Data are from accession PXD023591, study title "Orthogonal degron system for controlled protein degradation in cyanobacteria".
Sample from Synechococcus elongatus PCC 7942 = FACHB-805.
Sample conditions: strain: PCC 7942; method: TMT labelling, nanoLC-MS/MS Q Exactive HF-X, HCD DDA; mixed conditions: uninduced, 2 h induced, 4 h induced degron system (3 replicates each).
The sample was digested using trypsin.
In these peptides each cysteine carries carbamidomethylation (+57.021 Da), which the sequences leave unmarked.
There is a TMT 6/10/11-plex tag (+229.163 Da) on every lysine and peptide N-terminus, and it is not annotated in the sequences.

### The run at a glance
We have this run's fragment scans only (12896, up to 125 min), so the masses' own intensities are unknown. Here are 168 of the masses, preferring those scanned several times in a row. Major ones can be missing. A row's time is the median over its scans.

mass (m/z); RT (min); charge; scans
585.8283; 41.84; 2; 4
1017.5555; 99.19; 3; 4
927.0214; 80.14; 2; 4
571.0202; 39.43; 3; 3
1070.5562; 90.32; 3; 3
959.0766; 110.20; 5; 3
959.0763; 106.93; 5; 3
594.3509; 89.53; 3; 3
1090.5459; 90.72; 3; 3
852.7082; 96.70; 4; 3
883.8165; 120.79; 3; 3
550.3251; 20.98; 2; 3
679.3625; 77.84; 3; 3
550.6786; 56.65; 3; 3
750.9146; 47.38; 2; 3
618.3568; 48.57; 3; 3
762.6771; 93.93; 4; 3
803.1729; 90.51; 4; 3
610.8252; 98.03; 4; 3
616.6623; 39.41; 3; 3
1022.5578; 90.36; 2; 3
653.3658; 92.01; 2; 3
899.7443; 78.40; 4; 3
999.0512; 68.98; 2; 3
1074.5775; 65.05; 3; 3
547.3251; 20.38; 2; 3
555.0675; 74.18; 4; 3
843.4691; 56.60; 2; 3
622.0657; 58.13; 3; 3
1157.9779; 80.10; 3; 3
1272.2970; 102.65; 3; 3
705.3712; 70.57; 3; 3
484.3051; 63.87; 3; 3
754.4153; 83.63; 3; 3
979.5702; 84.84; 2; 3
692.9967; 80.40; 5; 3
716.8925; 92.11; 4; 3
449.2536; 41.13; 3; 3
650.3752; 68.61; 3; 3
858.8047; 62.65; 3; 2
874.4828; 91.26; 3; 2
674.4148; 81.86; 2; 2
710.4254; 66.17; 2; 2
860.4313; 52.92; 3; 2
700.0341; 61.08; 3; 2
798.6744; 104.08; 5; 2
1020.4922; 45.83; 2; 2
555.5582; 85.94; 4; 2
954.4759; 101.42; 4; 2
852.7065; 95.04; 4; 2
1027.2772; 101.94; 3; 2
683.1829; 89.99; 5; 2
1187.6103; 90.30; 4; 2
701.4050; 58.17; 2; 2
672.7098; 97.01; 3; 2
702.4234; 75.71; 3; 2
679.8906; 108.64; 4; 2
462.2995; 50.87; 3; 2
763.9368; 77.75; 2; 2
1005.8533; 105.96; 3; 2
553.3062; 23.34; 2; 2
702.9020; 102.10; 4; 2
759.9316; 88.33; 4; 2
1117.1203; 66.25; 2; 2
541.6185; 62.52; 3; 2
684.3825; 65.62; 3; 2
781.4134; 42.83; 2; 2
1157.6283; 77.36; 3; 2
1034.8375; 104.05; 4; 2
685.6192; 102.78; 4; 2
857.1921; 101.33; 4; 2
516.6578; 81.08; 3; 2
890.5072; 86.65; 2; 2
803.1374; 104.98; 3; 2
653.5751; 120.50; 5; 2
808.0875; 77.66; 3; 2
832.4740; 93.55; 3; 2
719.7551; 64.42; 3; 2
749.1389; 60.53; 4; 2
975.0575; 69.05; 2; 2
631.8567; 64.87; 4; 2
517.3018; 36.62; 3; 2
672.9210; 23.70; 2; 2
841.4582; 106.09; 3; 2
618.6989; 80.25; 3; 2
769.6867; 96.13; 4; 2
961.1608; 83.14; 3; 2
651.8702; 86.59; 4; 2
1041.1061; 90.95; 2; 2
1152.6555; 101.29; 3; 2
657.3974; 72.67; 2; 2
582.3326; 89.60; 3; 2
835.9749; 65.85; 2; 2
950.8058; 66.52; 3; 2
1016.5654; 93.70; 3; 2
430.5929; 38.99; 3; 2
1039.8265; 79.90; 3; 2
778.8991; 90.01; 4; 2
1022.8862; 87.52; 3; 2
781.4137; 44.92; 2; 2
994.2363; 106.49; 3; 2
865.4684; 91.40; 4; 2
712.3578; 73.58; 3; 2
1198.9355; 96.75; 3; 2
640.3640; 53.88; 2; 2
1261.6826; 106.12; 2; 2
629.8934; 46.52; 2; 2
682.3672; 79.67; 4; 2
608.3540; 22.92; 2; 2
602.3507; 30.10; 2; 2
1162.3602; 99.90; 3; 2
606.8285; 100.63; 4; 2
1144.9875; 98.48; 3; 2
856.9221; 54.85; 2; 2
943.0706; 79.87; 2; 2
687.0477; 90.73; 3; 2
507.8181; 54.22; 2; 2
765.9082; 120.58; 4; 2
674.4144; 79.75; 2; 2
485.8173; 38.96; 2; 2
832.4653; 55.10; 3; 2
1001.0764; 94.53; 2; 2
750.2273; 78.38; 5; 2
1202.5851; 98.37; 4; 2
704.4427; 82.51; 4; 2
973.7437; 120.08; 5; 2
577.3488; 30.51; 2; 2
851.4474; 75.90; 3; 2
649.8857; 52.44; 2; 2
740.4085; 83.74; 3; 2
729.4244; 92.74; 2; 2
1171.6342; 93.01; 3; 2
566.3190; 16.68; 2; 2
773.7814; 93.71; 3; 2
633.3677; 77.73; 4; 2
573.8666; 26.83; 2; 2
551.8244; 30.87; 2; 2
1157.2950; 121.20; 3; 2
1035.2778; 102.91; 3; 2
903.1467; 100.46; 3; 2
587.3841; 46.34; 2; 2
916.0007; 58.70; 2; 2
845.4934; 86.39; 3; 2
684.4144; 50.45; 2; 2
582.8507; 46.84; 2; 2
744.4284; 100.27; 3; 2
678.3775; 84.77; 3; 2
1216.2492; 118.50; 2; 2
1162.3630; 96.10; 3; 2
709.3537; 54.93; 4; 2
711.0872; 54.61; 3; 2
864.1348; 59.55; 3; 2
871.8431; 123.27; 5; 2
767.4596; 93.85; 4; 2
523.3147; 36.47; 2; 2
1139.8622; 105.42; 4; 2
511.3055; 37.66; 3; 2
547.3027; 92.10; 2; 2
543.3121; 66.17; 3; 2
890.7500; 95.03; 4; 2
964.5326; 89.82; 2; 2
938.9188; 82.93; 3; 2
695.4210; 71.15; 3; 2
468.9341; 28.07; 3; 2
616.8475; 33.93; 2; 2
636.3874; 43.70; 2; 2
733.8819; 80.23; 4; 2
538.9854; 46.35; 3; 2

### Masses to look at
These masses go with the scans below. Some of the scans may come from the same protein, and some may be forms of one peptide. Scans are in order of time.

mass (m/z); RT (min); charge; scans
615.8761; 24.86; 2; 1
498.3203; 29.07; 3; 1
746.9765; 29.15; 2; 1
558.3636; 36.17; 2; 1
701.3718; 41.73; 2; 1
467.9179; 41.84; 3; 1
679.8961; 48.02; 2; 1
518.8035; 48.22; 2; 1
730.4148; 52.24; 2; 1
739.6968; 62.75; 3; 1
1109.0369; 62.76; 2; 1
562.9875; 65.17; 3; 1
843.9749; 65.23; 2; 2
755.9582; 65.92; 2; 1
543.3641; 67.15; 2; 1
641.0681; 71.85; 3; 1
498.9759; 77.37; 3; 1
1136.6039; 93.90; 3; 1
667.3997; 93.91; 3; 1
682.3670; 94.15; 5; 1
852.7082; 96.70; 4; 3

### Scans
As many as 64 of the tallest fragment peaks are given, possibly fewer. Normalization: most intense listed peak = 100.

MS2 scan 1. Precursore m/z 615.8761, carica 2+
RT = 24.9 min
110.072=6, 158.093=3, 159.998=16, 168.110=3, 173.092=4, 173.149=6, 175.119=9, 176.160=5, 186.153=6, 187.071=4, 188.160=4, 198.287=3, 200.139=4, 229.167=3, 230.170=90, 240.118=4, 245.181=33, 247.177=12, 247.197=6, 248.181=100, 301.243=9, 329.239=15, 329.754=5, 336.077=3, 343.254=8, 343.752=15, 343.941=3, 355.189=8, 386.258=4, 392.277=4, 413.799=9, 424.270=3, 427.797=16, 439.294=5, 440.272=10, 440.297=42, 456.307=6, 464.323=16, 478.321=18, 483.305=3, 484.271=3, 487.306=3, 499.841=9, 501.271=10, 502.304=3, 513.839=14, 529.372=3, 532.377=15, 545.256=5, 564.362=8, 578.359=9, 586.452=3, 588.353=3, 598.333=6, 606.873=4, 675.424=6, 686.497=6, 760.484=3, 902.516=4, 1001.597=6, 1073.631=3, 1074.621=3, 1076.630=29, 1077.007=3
Leading candidate: VKPATAEG
P(correct): 0.99
Source protein: Cell division topological specificity factor (minE, Q31PU2)
Identified fragments: [(187.071, "y2-H2O"), (230.170, "tag ion"), (301.243, "a1"), (329.239, "b1"), (427.797, "b4++"), (478.321, "b5++"), (513.839, "b6++"), (545.256, "y6"), (578.359, "b7++"), (606.873, "precursor-H2O++"), (686.497, "b2"), (902.516, "y7")]

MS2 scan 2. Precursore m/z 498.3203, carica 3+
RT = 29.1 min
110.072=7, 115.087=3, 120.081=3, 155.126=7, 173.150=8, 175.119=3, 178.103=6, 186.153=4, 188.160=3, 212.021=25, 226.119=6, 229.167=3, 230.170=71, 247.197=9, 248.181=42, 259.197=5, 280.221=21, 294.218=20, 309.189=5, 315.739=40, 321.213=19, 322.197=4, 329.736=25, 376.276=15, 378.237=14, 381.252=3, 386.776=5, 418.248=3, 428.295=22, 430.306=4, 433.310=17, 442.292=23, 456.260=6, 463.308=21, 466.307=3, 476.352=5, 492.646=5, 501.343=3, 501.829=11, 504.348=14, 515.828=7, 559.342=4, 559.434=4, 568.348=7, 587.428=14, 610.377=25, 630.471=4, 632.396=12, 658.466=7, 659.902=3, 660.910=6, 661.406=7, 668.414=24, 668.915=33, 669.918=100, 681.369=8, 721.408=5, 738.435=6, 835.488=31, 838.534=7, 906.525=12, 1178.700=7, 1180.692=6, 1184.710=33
Leading candidate: KAPQFSK
P(correct): 0.99
Source protein: Small ribosomal subunit protein uS9 (rpsI, Q31L34)
Identified fragments: [(120.081, "immonium F"), (230.170, "tag ion"), (294.218, "b1++"), (329.736, "b2++"), (376.276, "y1"), (418.248, "y5++"), (442.292, "b4++"), (463.308, "y2"), (492.646, "precursor-NH3+++"), (515.828, "b5++"), (559.342, "b6++"), (559.434, "a1"), (587.428, "b1"), (610.377, "y3"), (630.471, "a2"), (658.466, "b2"), (721.408, "y4-NH3"), (738.435, "y4"), (835.488, "y5"), (906.525, "y6")]

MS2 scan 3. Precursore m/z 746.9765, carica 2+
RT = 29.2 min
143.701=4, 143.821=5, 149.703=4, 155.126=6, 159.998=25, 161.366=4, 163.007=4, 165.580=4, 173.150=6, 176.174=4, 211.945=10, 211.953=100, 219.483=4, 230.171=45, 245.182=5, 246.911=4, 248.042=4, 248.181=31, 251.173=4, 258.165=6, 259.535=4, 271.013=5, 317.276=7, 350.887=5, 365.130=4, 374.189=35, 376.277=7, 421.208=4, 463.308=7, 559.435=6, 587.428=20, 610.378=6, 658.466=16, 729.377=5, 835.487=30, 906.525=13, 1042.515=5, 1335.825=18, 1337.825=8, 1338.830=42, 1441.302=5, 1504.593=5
Same neutral mass as scan 2, at another charge and at about the same time. Shared peaks include that scan's b1, b2, y1, y2, y3, y5 and y6.
Leading candidate: KAPQFSK
P(correct): 0.99
Source protein: Small ribosomal subunit protein uS9 (rpsI, Q31L34)
Identified fragments: [(230.171, "tag ion"), (376.277, "y1"), (463.308, "y2"), (559.435, "a1"), (587.428, "b1"), (610.378, "y3"), (658.466, "b2"), (835.487, "y5"), (906.525, "y6")]

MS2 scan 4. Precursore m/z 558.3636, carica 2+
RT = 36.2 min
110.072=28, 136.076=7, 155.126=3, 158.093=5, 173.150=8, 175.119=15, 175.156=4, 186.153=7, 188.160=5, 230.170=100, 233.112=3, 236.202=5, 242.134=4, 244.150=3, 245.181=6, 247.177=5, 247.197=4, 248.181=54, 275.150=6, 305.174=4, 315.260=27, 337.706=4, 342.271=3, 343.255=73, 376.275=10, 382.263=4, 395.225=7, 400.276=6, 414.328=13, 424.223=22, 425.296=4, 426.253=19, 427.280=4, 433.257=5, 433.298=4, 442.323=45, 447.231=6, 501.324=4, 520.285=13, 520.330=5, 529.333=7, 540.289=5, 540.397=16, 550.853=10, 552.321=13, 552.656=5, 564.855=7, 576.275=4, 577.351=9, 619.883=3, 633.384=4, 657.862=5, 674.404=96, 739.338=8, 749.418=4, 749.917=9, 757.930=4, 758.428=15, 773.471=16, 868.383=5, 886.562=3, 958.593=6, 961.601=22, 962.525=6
Leading candidate: LVPGSGK
P(correct): 0.99
Source protein: Small ribosomal subunit protein uS9 (rpsI, Q31L34)
Identified fragments: [(230.170, "tag ion"), (315.260, "a1"), (337.706, "y5++"), (343.255, "b1"), (376.275, "y1"), (414.328, "a2"), (433.298, "y2"), (442.323, "b2"), (520.330, "y3"), (577.351, "y4"), (674.404, "y5"), (773.471, "y6")]

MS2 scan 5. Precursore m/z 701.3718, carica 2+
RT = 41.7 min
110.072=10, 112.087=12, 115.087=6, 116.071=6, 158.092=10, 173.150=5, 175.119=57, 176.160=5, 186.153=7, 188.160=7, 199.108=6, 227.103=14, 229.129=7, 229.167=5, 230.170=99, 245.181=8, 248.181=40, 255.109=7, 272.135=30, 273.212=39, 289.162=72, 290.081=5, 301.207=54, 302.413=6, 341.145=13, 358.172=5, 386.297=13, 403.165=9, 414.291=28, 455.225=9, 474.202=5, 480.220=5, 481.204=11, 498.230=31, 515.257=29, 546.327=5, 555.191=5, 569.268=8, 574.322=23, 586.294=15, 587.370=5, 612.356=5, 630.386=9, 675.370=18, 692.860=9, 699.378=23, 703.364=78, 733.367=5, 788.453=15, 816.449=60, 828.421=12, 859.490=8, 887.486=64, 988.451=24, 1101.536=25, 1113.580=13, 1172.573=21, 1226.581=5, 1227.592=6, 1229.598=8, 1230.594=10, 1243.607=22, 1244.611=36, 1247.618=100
Leading candidate: ALCELAPENR
P(correct): 0.99
Source protein: Small ribosomal subunit protein uS9 (rpsI, Q31L34)
Identified fragments: [(112.087, "immonium R-NH3"), (158.092, "y1-NH3"), (175.119, "y1"), (199.108, "int. PE-CO"), (227.103, "int. PE"), (230.170, "tag ion"), (272.135, "y2-NH3"), (273.212, "a1"), (289.162, "y2"), (290.081, "int. CE"), (301.207, "b1"), (341.145, "int. PEN"), (386.297, "a2"), (403.165, "int. LCE"), (414.291, "b2"), (474.202, "int. CELA"), (498.230, "y4-NH3"), (515.257, "y4"), (546.327, "a3"), (569.268, "y5-NH3"), (574.322, "b3"), (586.294, "y5"), (675.370, "a4"), (692.860, "precursor-NH3++"), (699.378, "y6"), (703.364, "b4"), (788.453, "a5"), (816.449, "b5"), (828.421, "y7"), (859.490, "a6"), (887.486, "b6"), (988.451, "y8"), (1101.536, "y9"), (1113.580, "b8")]

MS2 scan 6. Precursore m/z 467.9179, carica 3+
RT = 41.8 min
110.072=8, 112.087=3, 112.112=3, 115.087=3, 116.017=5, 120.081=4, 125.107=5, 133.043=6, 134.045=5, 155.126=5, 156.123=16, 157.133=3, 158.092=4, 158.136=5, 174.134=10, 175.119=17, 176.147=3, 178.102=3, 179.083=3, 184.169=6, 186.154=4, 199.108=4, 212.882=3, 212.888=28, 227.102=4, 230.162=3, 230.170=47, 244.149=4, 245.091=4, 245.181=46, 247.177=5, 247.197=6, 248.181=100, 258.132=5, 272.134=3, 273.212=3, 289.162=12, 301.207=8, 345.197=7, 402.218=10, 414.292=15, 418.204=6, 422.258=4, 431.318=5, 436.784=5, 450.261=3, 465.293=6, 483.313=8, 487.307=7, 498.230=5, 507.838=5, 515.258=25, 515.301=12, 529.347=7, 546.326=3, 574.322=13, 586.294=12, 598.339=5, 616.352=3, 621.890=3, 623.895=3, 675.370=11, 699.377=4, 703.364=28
The same neutral mass as scan 5, in a different charge state and at about the same time. Shared peaks include scan 5's b2, b3, b4, y1, y2, y4, y5 and y6.
Leading candidate: ALCELAPENR
P(correct): 0.99
Source protein: Small ribosomal subunit protein uS9 (rpsI, Q31L34)
Identified fragments: [(112.087, "immonium R-NH3"), (133.043, "immonium C(cam)"), (158.092, "y1-NH3"), (175.119, "y1"), (230.170, "tag ion"), (258.132, "y4++"), (272.134, "y2-NH3"), (273.212, "a1"), (289.162, "y2"), (301.207, "b1"), (414.292, "b2"), (418.204, "y3"), (498.230, "y4-NH3"), (515.258, "y4"), (546.326, "a3"), (574.322, "b3"), (586.294, "y5"), (675.370, "a4"), (699.377, "y6"), (703.364, "b4")]

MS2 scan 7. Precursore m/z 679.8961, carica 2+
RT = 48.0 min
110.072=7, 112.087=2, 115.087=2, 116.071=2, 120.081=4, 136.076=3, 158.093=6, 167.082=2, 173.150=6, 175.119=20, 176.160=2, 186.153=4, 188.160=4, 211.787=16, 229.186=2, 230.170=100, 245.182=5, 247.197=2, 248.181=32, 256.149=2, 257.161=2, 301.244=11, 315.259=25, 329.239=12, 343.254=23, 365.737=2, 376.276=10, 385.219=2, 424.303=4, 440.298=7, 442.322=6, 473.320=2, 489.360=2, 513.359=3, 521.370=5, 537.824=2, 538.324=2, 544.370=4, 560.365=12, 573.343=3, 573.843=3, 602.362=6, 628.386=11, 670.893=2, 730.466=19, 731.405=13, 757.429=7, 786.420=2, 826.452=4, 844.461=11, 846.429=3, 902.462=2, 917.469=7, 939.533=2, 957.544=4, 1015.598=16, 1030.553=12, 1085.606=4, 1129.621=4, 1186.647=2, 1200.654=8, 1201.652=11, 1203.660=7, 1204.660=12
Leading candidate: VLADESIQVR
P(correct): 0.99
Source protein: PBS lyase HEAT-like repeat (Synpcc7942_1721, Q31MG8)
Identified fragments: [(112.087, "immonium R-NH3"), (158.093, "y1-NH3"), (175.119, "y1"), (230.170, "tag ion"), (257.161, "y2-NH3"), (301.244, "a1"), (329.239, "b1"), (385.219, "y3-NH3"), (442.322, "b2"), (513.359, "b3"), (602.362, "y5"), (628.386, "b4"), (670.893, "precursor-H2O++"), (731.405, "y6"), (757.429, "b5"), (826.452, "b6-H2O"), (844.461, "b6"), (846.429, "y7"), (917.469, "y8"), (939.533, "b7-H2O"), (957.544, "b7"), (1030.553, "y9"), (1085.606, "b8")]

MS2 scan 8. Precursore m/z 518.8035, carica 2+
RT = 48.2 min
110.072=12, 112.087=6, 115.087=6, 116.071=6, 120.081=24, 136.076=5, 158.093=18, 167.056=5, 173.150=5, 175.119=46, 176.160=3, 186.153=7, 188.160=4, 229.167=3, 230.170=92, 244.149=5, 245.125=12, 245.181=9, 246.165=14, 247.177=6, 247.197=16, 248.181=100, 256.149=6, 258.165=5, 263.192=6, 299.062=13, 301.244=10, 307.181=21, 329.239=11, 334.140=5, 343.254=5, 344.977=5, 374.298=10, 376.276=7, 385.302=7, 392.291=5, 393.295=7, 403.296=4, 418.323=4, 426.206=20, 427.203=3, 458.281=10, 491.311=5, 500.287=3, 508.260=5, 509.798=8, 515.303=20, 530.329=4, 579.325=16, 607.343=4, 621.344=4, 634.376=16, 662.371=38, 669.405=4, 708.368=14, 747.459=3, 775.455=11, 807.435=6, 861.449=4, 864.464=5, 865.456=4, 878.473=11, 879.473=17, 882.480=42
Leading candidate: VEGFLSR
P(correct): 0.99
Source protein: Small ribosomal subunit protein uS9 (rpsI, Q31L34)
Identified fragments: [(112.087, "immonium R-NH3"), (120.081, "immonium F"), (158.093, "y1-NH3"), (175.119, "y1"), (230.170, "tag ion"), (245.125, "y2-NH3"), (301.244, "a1"), (329.239, "b1"), (334.140, "int. EGF"), (458.281, "b2"), (509.798, "precursor-H2O++"), (515.303, "b3"), (579.325, "y5"), (634.376, "a4"), (662.371, "b4"), (708.368, "y6"), (747.459, "a5"), (775.455, "b5")]

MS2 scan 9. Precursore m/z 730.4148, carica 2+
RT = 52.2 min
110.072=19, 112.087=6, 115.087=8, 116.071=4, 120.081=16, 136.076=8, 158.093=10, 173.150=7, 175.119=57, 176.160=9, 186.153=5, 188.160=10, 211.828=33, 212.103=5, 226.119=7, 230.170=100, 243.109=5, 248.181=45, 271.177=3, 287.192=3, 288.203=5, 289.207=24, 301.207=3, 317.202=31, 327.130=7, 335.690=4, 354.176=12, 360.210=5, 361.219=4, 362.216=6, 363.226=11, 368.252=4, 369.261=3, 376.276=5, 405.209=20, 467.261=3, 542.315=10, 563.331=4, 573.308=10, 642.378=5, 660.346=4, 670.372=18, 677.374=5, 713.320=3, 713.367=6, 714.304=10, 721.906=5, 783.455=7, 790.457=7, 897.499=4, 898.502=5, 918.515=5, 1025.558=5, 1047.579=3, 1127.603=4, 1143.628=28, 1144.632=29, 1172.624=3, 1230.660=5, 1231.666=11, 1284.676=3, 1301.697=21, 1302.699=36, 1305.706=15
Leading candidate: SPQQINQFLR
P(correct): 0.99
Source protein: Adenylate kinase (Synpcc7942_1634, Q31MQ5)
Identified fragments: [(112.087, "immonium R-NH3"), (120.081, "immonium F"), (158.093, "y1-NH3"), (175.119, "y1"), (230.170, "tag ion"), (271.177, "y2-NH3"), (288.203, "y2"), (289.207, "a1"), (317.202, "b1"), (354.176, "int. PQQ"), (467.261, "int. PQQI"), (542.315, "b3"), (563.331, "y4"), (642.378, "a4"), (660.346, "y5-NH3"), (670.372, "b4"), (677.374, "y5"), (721.906, "precursor-NH3++"), (783.455, "b5"), (790.457, "y6"), (897.499, "b6"), (918.515, "y7"), (1025.558, "b7"), (1143.628, "y9"), (1144.632, "a8"), (1172.624, "b8")]

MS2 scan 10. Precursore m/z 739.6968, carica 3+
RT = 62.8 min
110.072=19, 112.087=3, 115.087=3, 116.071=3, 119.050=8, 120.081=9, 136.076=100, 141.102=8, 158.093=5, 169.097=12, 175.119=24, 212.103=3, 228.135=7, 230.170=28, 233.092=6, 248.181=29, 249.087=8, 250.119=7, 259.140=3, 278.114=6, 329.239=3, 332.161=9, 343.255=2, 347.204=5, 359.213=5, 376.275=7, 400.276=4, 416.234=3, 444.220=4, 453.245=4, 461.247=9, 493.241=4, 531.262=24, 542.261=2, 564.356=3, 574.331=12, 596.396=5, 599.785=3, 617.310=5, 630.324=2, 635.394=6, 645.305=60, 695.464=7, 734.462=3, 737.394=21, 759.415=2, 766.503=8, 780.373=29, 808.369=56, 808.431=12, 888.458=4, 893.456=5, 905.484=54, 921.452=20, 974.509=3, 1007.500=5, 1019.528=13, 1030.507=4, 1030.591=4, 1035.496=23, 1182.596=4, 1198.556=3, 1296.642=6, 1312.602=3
Leading candidate: EGDNYLNYNPAYLNATR
P(correct): 0.99
Source protein: Small ribosomal subunit protein uS9 (rpsI, Q31L34)
Identified fragments: [(112.087, "immonium R-NH3"), (136.076, "immonium Y"), (141.102, "int. PA-CO"), (158.093, "y1-NH3"), (169.097, "int. PA"), (175.119, "y1"), (212.103, "int. NP"), (228.135, "int. LN"), (230.170, "tag ion"), (250.119, "int. NY-CO"), (259.140, "y2-NH3"), (278.114, "int. NY"), (332.161, "int. PAY"), (347.204, "y3"), (359.213, "b1"), (416.234, "b2"), (444.220, "y4-NH3"), (453.245, "y8++"), (461.247, "y4"), (531.262, "b3"), (574.331, "y5"), (617.310, "a4"), (630.324, "int. PAYLNA"), (645.305, "b4"), (737.394, "y6"), (780.373, "a5"), (808.369, "b5"), (808.431, "y7"), (888.458, "y8-NH3"), (893.456, "a6"), (905.484, "y8"), (921.452, "b6"), (1007.500, "a7"), (1019.528, "y9"), (1035.496, "b7"), (1182.596, "y10"), (1198.556, "b8"), (1296.642, "y11"), (1312.602, "b9")]

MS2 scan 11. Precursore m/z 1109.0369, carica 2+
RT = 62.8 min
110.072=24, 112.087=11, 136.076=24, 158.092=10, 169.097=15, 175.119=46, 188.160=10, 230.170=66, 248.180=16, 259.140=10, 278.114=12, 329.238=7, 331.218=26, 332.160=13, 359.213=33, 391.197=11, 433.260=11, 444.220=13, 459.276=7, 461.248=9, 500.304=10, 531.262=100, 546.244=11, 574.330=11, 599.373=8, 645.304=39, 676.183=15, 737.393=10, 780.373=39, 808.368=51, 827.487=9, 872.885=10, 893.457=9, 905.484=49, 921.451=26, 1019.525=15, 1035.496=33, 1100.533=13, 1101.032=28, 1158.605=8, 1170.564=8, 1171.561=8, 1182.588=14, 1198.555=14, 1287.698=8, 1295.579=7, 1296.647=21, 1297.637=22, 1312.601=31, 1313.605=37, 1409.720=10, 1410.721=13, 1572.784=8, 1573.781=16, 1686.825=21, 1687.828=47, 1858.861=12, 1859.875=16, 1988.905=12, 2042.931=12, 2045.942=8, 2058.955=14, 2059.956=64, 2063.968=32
The same neutral mass as scan 10, in a different charge state and at about the same time. Shared peaks include that scan's y1, y4, y5, y6, y8, y9, y10 and y11.
Leading candidate: EGDNYLNYNPAYLNATR
P(correct): 0.99
Source protein: Small ribosomal subunit protein uS9 (rpsI, Q31L34)
Identified fragments: [(112.087, "immonium R-NH3"), (136.076, "immonium Y"), (158.092, "y1-NH3"), (169.097, "int. PA"), (175.119, "y1"), (230.170, "tag ion"), (259.140, "y2-NH3"), (278.114, "int. NY"), (331.218, "a1"), (332.160, "int. PAY"), (359.213, "b1"), (391.197, "int. NYL"), (444.220, "y4-NH3"), (461.248, "y4"), (531.262, "b3"), (574.330, "y5"), (645.304, "b4"), (737.393, "y6"), (780.373, "a5"), (808.368, "b5"), (893.457, "a6"), (905.484, "y8"), (921.451, "b6"), (1019.525, "y9"), (1035.496, "b7"), (1100.533, "precursor-NH3++"), (1101.032, "precursor-NH3++ isotope"), (1170.564, "a8"), (1171.561, "a8 isotope"), (1182.588, "y10"), (1198.555, "b8"), (1295.579, "b9-NH3"), (1296.647, "y11"), (1312.601, "b9"), (1313.605, "b9 isotope"), (1409.720, "y12"), (1410.721, "y12 isotope"), (1572.784, "y13"), (1686.825, "y14"), (1858.861, "y16"), (1859.875, "y16 isotope")]

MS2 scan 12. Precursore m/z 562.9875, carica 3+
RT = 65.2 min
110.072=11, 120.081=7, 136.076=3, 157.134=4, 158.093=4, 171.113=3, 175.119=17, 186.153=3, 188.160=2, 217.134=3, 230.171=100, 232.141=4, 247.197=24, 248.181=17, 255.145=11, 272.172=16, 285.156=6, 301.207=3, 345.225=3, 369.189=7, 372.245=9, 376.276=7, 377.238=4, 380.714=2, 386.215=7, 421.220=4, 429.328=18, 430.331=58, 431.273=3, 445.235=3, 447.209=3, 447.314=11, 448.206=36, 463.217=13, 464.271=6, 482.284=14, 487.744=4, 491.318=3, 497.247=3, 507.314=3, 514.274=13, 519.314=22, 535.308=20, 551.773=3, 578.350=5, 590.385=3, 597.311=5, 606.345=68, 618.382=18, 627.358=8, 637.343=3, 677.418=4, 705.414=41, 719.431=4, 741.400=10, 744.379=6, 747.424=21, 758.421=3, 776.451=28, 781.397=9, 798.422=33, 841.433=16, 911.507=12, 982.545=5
Leading candidate: FSAAVALGNLQNPR
P(correct): 0.99
Source protein: PBS lyase HEAT-like repeat (Synpcc7942_1721, Q31MG8)
Identified fragments: [(120.081, "immonium F"), (158.093, "y1-NH3"), (171.113, "int. AV"), (175.119, "y1"), (230.171, "tag ion"), (255.145, "y2-NH3"), (272.172, "y2"), (285.156, "int. LGN"), (369.189, "y3-NH3"), (377.238, "b1"), (386.215, "y3"), (464.271, "b2"), (497.247, "y4-NH3"), (507.314, "a3"), (514.274, "y4"), (535.308, "b3"), (578.350, "a4"), (606.345, "b4"), (627.358, "y5"), (677.418, "a5"), (705.414, "b5"), (741.400, "y6"), (776.451, "b6"), (781.397, "y7-NH3"), (798.422, "y7"), (911.507, "y8"), (982.545, "y9")]

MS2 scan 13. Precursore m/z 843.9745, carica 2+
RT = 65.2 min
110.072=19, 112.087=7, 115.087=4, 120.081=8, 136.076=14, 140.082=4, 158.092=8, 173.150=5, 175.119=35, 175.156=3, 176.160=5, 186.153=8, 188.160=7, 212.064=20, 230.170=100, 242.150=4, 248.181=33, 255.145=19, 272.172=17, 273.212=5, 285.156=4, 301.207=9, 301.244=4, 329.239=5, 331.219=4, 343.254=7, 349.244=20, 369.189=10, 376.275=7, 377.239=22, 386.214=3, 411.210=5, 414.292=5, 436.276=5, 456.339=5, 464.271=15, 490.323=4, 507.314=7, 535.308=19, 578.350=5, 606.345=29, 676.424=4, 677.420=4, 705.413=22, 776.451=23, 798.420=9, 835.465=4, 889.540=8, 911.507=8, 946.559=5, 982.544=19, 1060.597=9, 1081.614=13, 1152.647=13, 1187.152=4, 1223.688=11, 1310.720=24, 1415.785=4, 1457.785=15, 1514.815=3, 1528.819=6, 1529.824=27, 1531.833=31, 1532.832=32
Same neutral mass as scan 12, in a different charge state and at about the same time. Shared peaks include that scan's b5, b6, y1, y2, y3, y7, y8 and y9.
Leading candidate: FSAAVALGNLQNPR
P(correct): 0.99
Source protein: PBS lyase HEAT-like repeat (Synpcc7942_1721, Q31MG8)
Identified fragments: [(112.087, "immonium R-NH3"), (120.081, "immonium F"), (158.092, "y1-NH3"), (175.119, "y1"), (230.170, "tag ion"), (242.150, "int. LQ"), (255.145, "y2-NH3"), (272.172, "y2"), (285.156, "int. LGN"), (349.244, "a1"), (369.189, "y3-NH3"), (377.239, "b1"), (386.214, "y3"), (436.276, "a2"), (464.271, "b2"), (507.314, "a3"), (535.308, "b3"), (578.350, "a4"), (606.345, "b4"), (677.420, "a5"), (705.413, "b5"), (776.451, "b6"), (798.420, "y7"), (835.465, "precursor-NH3++"), (889.540, "b7"), (911.507, "y8"), (946.559, "b8"), (982.544, "y9"), (1060.597, "b9"), (1081.614, "y10"), (1152.647, "y11"), (1223.688, "y12"), (1310.720, "y13"), (1415.785, "b12")]

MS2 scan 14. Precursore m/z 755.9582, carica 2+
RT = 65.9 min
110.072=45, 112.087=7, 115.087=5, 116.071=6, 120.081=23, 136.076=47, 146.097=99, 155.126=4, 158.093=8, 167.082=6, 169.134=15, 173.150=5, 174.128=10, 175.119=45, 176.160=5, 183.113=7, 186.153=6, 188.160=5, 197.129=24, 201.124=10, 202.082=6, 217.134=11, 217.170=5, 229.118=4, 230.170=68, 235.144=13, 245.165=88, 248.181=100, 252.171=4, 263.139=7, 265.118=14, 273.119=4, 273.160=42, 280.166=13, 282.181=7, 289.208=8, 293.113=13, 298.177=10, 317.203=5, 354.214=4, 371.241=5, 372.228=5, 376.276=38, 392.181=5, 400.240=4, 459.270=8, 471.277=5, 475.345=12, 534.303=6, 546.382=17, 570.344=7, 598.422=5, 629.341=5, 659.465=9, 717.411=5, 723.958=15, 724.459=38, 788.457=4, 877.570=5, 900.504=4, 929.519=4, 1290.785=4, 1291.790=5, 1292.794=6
Leading candidate: SM(+15.99)AVFALGIK
P(correct): 0.90
Source protein: PBS lyase HEAT-like repeat (Synpcc7942_1721, Q31MG8)
Identified fragments: [(120.081, "immonium F"), (230.170, "tag ion"), (289.208, "a1"), (317.203, "b1"), (376.276, "y1"), (400.240, "b2-CH4SO"), (471.277, "b3-CH4SO"), (546.382, "y3"), (570.344, "b4-CH4SO"), (659.465, "y4"), (717.411, "b5-CH4SO"), (723.958, "precursor-CH4SO++"), (877.570, "y6")]

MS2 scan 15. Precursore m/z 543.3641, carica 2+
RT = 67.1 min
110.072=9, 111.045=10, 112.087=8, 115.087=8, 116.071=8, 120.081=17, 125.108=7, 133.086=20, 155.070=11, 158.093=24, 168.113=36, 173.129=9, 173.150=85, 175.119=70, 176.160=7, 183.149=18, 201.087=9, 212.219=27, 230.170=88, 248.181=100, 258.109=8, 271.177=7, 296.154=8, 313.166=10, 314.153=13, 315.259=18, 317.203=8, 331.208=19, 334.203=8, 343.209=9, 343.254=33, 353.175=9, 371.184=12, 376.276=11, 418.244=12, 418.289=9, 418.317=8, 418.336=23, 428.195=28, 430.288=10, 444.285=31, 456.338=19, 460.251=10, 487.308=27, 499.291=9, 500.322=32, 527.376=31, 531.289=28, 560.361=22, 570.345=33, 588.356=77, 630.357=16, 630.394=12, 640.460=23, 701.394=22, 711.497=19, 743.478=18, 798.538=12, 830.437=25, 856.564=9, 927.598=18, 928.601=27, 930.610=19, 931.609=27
Leading candidate: LIALASLR
P(correct): 0.99
Source protein: PBS lyase HEAT-like repeat (Synpcc7942_1721, Q31MG8)
Identified fragments: [(112.087, "immonium R-NH3"), (158.093, "y1-NH3"), (175.119, "y1"), (230.170, "tag ion"), (271.177, "y2-NH3"), (315.259, "a1"), (343.254, "b1"), (456.338, "b2"), (527.376, "b3"), (630.394, "y6"), (640.460, "b4"), (711.497, "b5"), (743.478, "y7")]
Probably mixed in: SLGTPIEAVAEGVR/3 at m/z 543.31, with y3 331.208, b2 430.288, y4 460.251, b3 487.308, y5 531.289, b4 588.356, y6 630.357, y7 701.394, y8 830.437

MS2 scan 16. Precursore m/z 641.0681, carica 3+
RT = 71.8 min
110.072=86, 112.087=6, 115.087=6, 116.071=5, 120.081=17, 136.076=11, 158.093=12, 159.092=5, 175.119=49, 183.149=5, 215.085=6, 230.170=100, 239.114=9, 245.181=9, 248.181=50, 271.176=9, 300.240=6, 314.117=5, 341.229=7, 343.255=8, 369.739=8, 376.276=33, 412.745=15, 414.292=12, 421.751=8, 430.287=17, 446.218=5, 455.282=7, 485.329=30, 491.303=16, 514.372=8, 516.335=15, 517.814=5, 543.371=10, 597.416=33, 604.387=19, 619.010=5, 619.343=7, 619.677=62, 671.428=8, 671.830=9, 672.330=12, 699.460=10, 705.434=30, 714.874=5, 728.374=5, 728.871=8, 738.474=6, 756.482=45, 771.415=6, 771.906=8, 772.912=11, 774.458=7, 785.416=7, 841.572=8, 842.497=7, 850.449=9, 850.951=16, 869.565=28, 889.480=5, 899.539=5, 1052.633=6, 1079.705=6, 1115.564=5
Leading candidate: LAAITGLPLHTLDK
P(correct): 0.99
Source protein: Adenylate kinase (Synpcc7942_1634, Q31MQ5)
Identified fragments: [(110.072, "immonium H"), (230.170, "tag ion"), (343.255, "b1"), (376.276, "y1"), (412.745, "y5-H2O++"), (414.292, "b2"), (421.751, "y5++"), (485.329, "b3"), (491.303, "y2"), (517.814, "y7-H2O++"), (604.387, "y3"), (699.460, "b5"), (705.434, "y4"), (738.474, "b6-H2O"), (756.482, "b6"), (841.572, "a7"), (842.497, "y5"), (869.565, "b7"), (1052.633, "y7"), (1079.705, "b9")]

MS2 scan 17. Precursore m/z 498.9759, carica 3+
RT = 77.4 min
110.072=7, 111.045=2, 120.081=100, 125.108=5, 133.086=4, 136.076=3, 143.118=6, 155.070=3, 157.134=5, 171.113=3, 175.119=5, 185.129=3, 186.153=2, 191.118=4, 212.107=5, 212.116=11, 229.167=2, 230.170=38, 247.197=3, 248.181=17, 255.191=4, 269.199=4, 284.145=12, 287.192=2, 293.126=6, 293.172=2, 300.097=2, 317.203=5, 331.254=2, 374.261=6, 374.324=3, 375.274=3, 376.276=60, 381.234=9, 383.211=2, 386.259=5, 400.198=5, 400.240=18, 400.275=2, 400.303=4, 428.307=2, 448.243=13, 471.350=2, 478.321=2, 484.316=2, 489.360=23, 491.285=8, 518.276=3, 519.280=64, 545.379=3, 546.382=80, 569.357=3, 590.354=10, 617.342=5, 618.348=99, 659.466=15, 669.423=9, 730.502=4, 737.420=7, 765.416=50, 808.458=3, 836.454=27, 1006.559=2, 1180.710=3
Against scan 14, the neutral mass is about 16.00 Da lighter. Shared peaks include scan 14's b1, y1, y3 and y4.
Leading candidate: SMAVFALGIK
P(correct): 0.99
Source protein: PBS lyase HEAT-like repeat (Synpcc7942_1721, Q31MG8)
Identified fragments: [(120.081, "immonium F"), (143.118, "int. AV-CO"), (157.134, "int. AL-CO"), (171.113, "int. AV"), (185.129, "int. AL"), (230.170, "tag ion"), (317.203, "b1"), (376.276, "y1"), (448.243, "b2"), (471.350, "y2-H2O"), (489.360, "y2"), (491.285, "a3"), (519.280, "b3"), (546.382, "y3"), (590.354, "a4"), (618.348, "b4"), (659.466, "y4"), (730.502, "y5"), (737.420, "a5"), (765.416, "b5"), (808.458, "a6"), (836.454, "b6"), (1006.559, "b8")]

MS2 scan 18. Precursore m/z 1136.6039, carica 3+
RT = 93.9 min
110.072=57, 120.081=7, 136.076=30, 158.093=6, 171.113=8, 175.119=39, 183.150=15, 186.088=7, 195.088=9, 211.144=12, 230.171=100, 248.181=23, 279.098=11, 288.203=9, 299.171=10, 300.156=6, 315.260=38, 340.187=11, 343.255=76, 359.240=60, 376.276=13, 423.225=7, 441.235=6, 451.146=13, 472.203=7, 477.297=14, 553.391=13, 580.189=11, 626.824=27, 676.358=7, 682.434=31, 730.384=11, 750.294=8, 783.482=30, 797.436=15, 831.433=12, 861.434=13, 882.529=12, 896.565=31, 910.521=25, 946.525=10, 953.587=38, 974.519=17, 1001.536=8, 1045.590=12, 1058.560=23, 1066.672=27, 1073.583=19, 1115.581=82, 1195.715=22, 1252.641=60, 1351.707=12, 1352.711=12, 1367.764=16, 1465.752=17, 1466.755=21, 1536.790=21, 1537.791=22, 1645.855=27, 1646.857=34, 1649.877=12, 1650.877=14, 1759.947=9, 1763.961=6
Leading candidate: LPLETLGLEGDYDILANVHGGGLTGQADAIR
P(correct): 0.99
Source protein: Small ribosomal subunit protein uS9 (rpsI, Q31L34)
Identified fragments: [(110.072, "immonium H"), (136.076, "immonium Y"), (158.093, "y1-NH3"), (171.113, "int. LG"), (175.119, "y1"), (183.150, "int. PL-CO"), (186.088, "int. AN"), (195.088, "int. HG"), (211.144, "int. PL"), (230.171, "tag ion"), (279.098, "int. DY"), (288.203, "y2"), (299.171, "int. LAN"), (300.156, "int. GLE"), (315.260, "a1"), (340.187, "int. PLE"), (343.255, "b1"), (359.240, "y3"), (441.235, "int. PLET"), (451.146, "int. GDYD"), (553.391, "b3"), (626.824, "y13++"), (676.358, "y14++"), (682.434, "b4"), (730.384, "y7"), (783.482, "b5"), (831.433, "y8"), (896.565, "b6"), (953.587, "b7"), (1001.536, "y10"), (1058.560, "y11"), (1066.672, "b8"), (1115.581, "y12"), (1195.715, "b9"), (1252.641, "y13"), (1351.707, "y14"), (1352.711, "y14 isotope"), (1367.764, "b11"), (1465.752, "y15"), (1466.755, "y15 isotope"), (1536.790, "y16"), (1537.791, "y16 isotope"), (1645.855, "b13"), (1646.857, "b13 isotope"), (1649.877, "y17"), (1650.877, "y17 isotope")]

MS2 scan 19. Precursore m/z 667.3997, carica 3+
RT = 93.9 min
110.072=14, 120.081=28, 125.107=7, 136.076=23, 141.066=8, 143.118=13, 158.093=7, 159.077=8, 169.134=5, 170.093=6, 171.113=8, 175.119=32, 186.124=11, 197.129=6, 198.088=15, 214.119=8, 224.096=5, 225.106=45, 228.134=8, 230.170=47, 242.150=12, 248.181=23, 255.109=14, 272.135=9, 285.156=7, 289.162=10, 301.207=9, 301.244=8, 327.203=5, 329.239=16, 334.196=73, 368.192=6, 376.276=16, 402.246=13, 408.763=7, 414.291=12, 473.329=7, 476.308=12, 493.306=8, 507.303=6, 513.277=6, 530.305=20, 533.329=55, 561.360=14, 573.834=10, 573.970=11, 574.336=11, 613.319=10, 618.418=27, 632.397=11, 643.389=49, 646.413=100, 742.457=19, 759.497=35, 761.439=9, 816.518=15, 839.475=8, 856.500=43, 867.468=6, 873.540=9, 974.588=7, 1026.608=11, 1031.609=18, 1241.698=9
Leading candidate: VFGLIGGTGINVLQLNR
P(correct): 0.99
Source protein: Potassium-transporting ATPase KdpC subunit (kdpC, Q31ML8)
Identified fragments: [(120.081, "immonium F"), (141.066, "int. GT-H2O"), (143.118, "int. GL-CO"), (158.093, "y1-NH3"), (159.077, "int. GT"), (171.113, "int. GL"), (175.119, "y1"), (186.124, "int. NV-CO"), (214.119, "int. NV"), (228.134, "int. IN"), (230.170, "tag ion"), (242.150, "int. LQ"), (272.135, "y2-NH3"), (285.156, "int. GIN"), (289.162, "y2"), (301.244, "a1"), (327.203, "int. INV"), (329.239, "b1"), (402.246, "y3"), (476.308, "b2"), (513.277, "y4-NH3"), (530.305, "y4"), (533.329, "b3"), (618.418, "a4"), (643.389, "y5"), (646.413, "b4"), (742.457, "y6"), (759.497, "b5"), (816.518, "b6"), (839.475, "y7-NH3"), (856.500, "y7"), (873.540, "b7"), (974.588, "b8"), (1026.608, "y9"), (1031.609, "b9"), (1241.698, "y12")]

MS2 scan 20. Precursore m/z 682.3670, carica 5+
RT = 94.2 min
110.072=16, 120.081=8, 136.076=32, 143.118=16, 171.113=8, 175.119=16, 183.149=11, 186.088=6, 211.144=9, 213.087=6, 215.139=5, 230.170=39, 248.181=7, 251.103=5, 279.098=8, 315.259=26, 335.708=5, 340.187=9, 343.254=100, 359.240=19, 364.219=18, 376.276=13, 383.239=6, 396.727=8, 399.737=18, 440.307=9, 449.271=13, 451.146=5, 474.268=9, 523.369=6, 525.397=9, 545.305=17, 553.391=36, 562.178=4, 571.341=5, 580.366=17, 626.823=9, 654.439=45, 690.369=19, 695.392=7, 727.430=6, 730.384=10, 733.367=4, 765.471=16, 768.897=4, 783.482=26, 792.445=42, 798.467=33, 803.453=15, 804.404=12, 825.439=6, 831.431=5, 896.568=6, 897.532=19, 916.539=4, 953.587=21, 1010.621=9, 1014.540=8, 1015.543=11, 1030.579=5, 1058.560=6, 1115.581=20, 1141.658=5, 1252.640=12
Same neutral mass as scan 18, at another charge and at about the same time. Shared peaks include that scan's y1, y3, y7, y8, y11, y12, y13 and y13++.
Leading candidate: LPLETLGLEGDYDILANVHGGGLTGQADAIR
P(correct): 0.98
Source protein: Small ribosomal subunit protein uS9 (rpsI, Q31L34)
Identified fragments: [(110.072, "immonium H"), (136.076, "immonium Y"), (143.118, "int. LG-CO"), (171.113, "int. LG"), (175.119, "y1"), (183.149, "int. PL-CO"), (186.088, "int. AN"), (211.144, "int. PL"), (215.139, "int. TL"), (230.170, "tag ion"), (251.103, "int. DY-CO"), (279.098, "int. DY"), (315.259, "a1"), (340.187, "int. PLE"), (343.254, "b1"), (359.240, "y3"), (440.307, "b2"), (451.146, "int. GDYD"), (474.268, "y4"), (525.397, "a3"), (545.305, "y5"), (553.391, "b3"), (626.823, "y13++"), (730.384, "y7"), (765.471, "b5-H2O"), (768.897, "y16++"), (783.482, "b5"), (825.439, "y17++"), (831.431, "y8"), (896.568, "b6"), (953.587, "b7"), (1058.560, "y11"), (1115.581, "y12"), (1252.640, "y13")]
Probably mixed in: GGLNVGAVLMLPDGFK/3 at m/z 682.73, with y1 376.276, b4 571.341, y3 580.366, y4 695.392, b6 727.430, y5 792.445, b7 798.467, b8 897.532, b9 1010.621, b10 1141.658

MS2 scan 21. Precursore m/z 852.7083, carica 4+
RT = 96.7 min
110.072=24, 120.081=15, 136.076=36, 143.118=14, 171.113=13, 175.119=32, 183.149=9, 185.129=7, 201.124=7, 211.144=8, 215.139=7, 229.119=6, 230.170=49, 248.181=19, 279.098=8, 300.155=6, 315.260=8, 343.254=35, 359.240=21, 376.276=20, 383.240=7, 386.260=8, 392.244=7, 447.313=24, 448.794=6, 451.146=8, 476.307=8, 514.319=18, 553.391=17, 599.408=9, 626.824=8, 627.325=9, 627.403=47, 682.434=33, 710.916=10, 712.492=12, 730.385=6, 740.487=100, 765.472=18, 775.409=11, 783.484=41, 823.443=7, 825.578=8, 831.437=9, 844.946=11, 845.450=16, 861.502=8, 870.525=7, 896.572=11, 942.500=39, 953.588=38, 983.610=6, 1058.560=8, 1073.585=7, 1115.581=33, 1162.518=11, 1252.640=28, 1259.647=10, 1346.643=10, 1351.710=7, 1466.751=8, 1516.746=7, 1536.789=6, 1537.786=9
Same neutral mass as scan 20, in a different charge state, but 3 min later. The peaks in common include scan 20's y1, y3, y7, y8, y11, y12, y13 and y13++.
Leading candidate: LPLETLGLEGDYDILANVHGGGLTGQADAIR
P(correct): 0.99
Source protein: Small ribosomal subunit protein uS9 (rpsI, Q31L34)
Identified fragments: [(110.072, "immonium H"), (136.076, "immonium Y"), (143.118, "int. LG-CO"), (171.113, "int. LG"), (175.119, "y1"), (183.149, "int. PL-CO"), (185.129, "int. LA"), (201.124, "int. DI-CO"), (211.144, "int. PL"), (215.139, "int. TL"), (229.119, "int. DI"), (230.170, "tag ion"), (279.098, "int. DY"), (300.155, "int. GLE"), (315.260, "a1"), (343.254, "b1"), (359.240, "y3"), (451.146, "int. GDYD"), (553.391, "b3"), (626.824, "y13++"), (627.325, "y13++ isotope"), (682.434, "b4"), (730.385, "y7"), (765.472, "b5-H2O"), (783.484, "b5"), (831.437, "y8"), (896.572, "b6"), (953.588, "b7"), (1058.560, "y11"), (1115.581, "y12"), (1252.640, "y13"), (1351.710, "y14"), (1536.789, "y16"), (1537.786, "y16 isotope")]

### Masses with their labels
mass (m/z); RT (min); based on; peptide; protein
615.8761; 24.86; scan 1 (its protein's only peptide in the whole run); VKPATAEG; minE (rests on one peptide)
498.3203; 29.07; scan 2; KAPQFSK; rpsI
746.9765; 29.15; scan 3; KAPQFSK; rpsI
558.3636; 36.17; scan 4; LVPGSGK; rpsI
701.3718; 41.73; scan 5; ALCELAPENR; rpsI
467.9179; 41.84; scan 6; ALCELAPENR; rpsI
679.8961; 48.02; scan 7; VLADESIQVR; PBS lyase HEAT-like repeat (Q31MG8)
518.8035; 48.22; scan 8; VEGFLSR; rpsI
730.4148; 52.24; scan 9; SPQQINQFLR; Adenylate kinase (Q31MQ5)
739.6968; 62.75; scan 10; EGDNYLNYNPAYLNATR; rpsI
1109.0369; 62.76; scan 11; EGDNYLNYNPAYLNATR; rpsI
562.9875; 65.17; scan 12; FSAAVALGNLQNPR; PBS lyase HEAT-like repeat (Q31MG8)
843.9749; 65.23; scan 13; FSAAVALGNLQNPR; PBS lyase HEAT-like repeat (Q31MG8)
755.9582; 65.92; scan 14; SM(+15.99)AVFALGIK; PBS lyase HEAT-like repeat (Q31MG8)
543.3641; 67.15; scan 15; LIALASLR; PBS lyase HEAT-like repeat (Q31MG8)
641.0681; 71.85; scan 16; LAAITGLPLHTLDK; Adenylate kinase (Q31MQ5)
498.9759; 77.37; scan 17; SMAVFALGIK; PBS lyase HEAT-like repeat (Q31MG8)
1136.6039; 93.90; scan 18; LPLETLGLEGDYDILANVHGGGLTGQADAIR; rpsI
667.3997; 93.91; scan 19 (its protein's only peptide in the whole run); VFGLIGGTGINVLQLNR; kdpC (rests on one peptide)
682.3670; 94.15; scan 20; LPLETLGLEGDYDILANVHGGGLTGQADAIR; rpsI
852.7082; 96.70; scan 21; LPLETLGLEGDYDILANVHGGGLTGQADAIR; rpsI

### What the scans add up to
- Scans 2, 3, 4, 5, 6, 8, 10, 11, 18, 20 and 21: 6 peptides of Small ribosomal subunit protein uS9 (rpsI, Q31L34). These scans cover residues 25-31, 38-85, 91-100, 105-111 and 128-134 of its 135 residues.
- Scans 7, 12, 13, 14, 15 and 17: 4 peptides of PBS lyase HEAT-like repeat (Synpcc7942_1721, Q31MG8). These scans cover residues 22-29, 43-62 and 117-130 of its 234 residues.
- Scans 9 and 16: 2 peptides of Adenylate kinase (Synpcc7942_1634, Q31MQ5). These scans cover residues 21-34 and 158-167 of its 179 residues.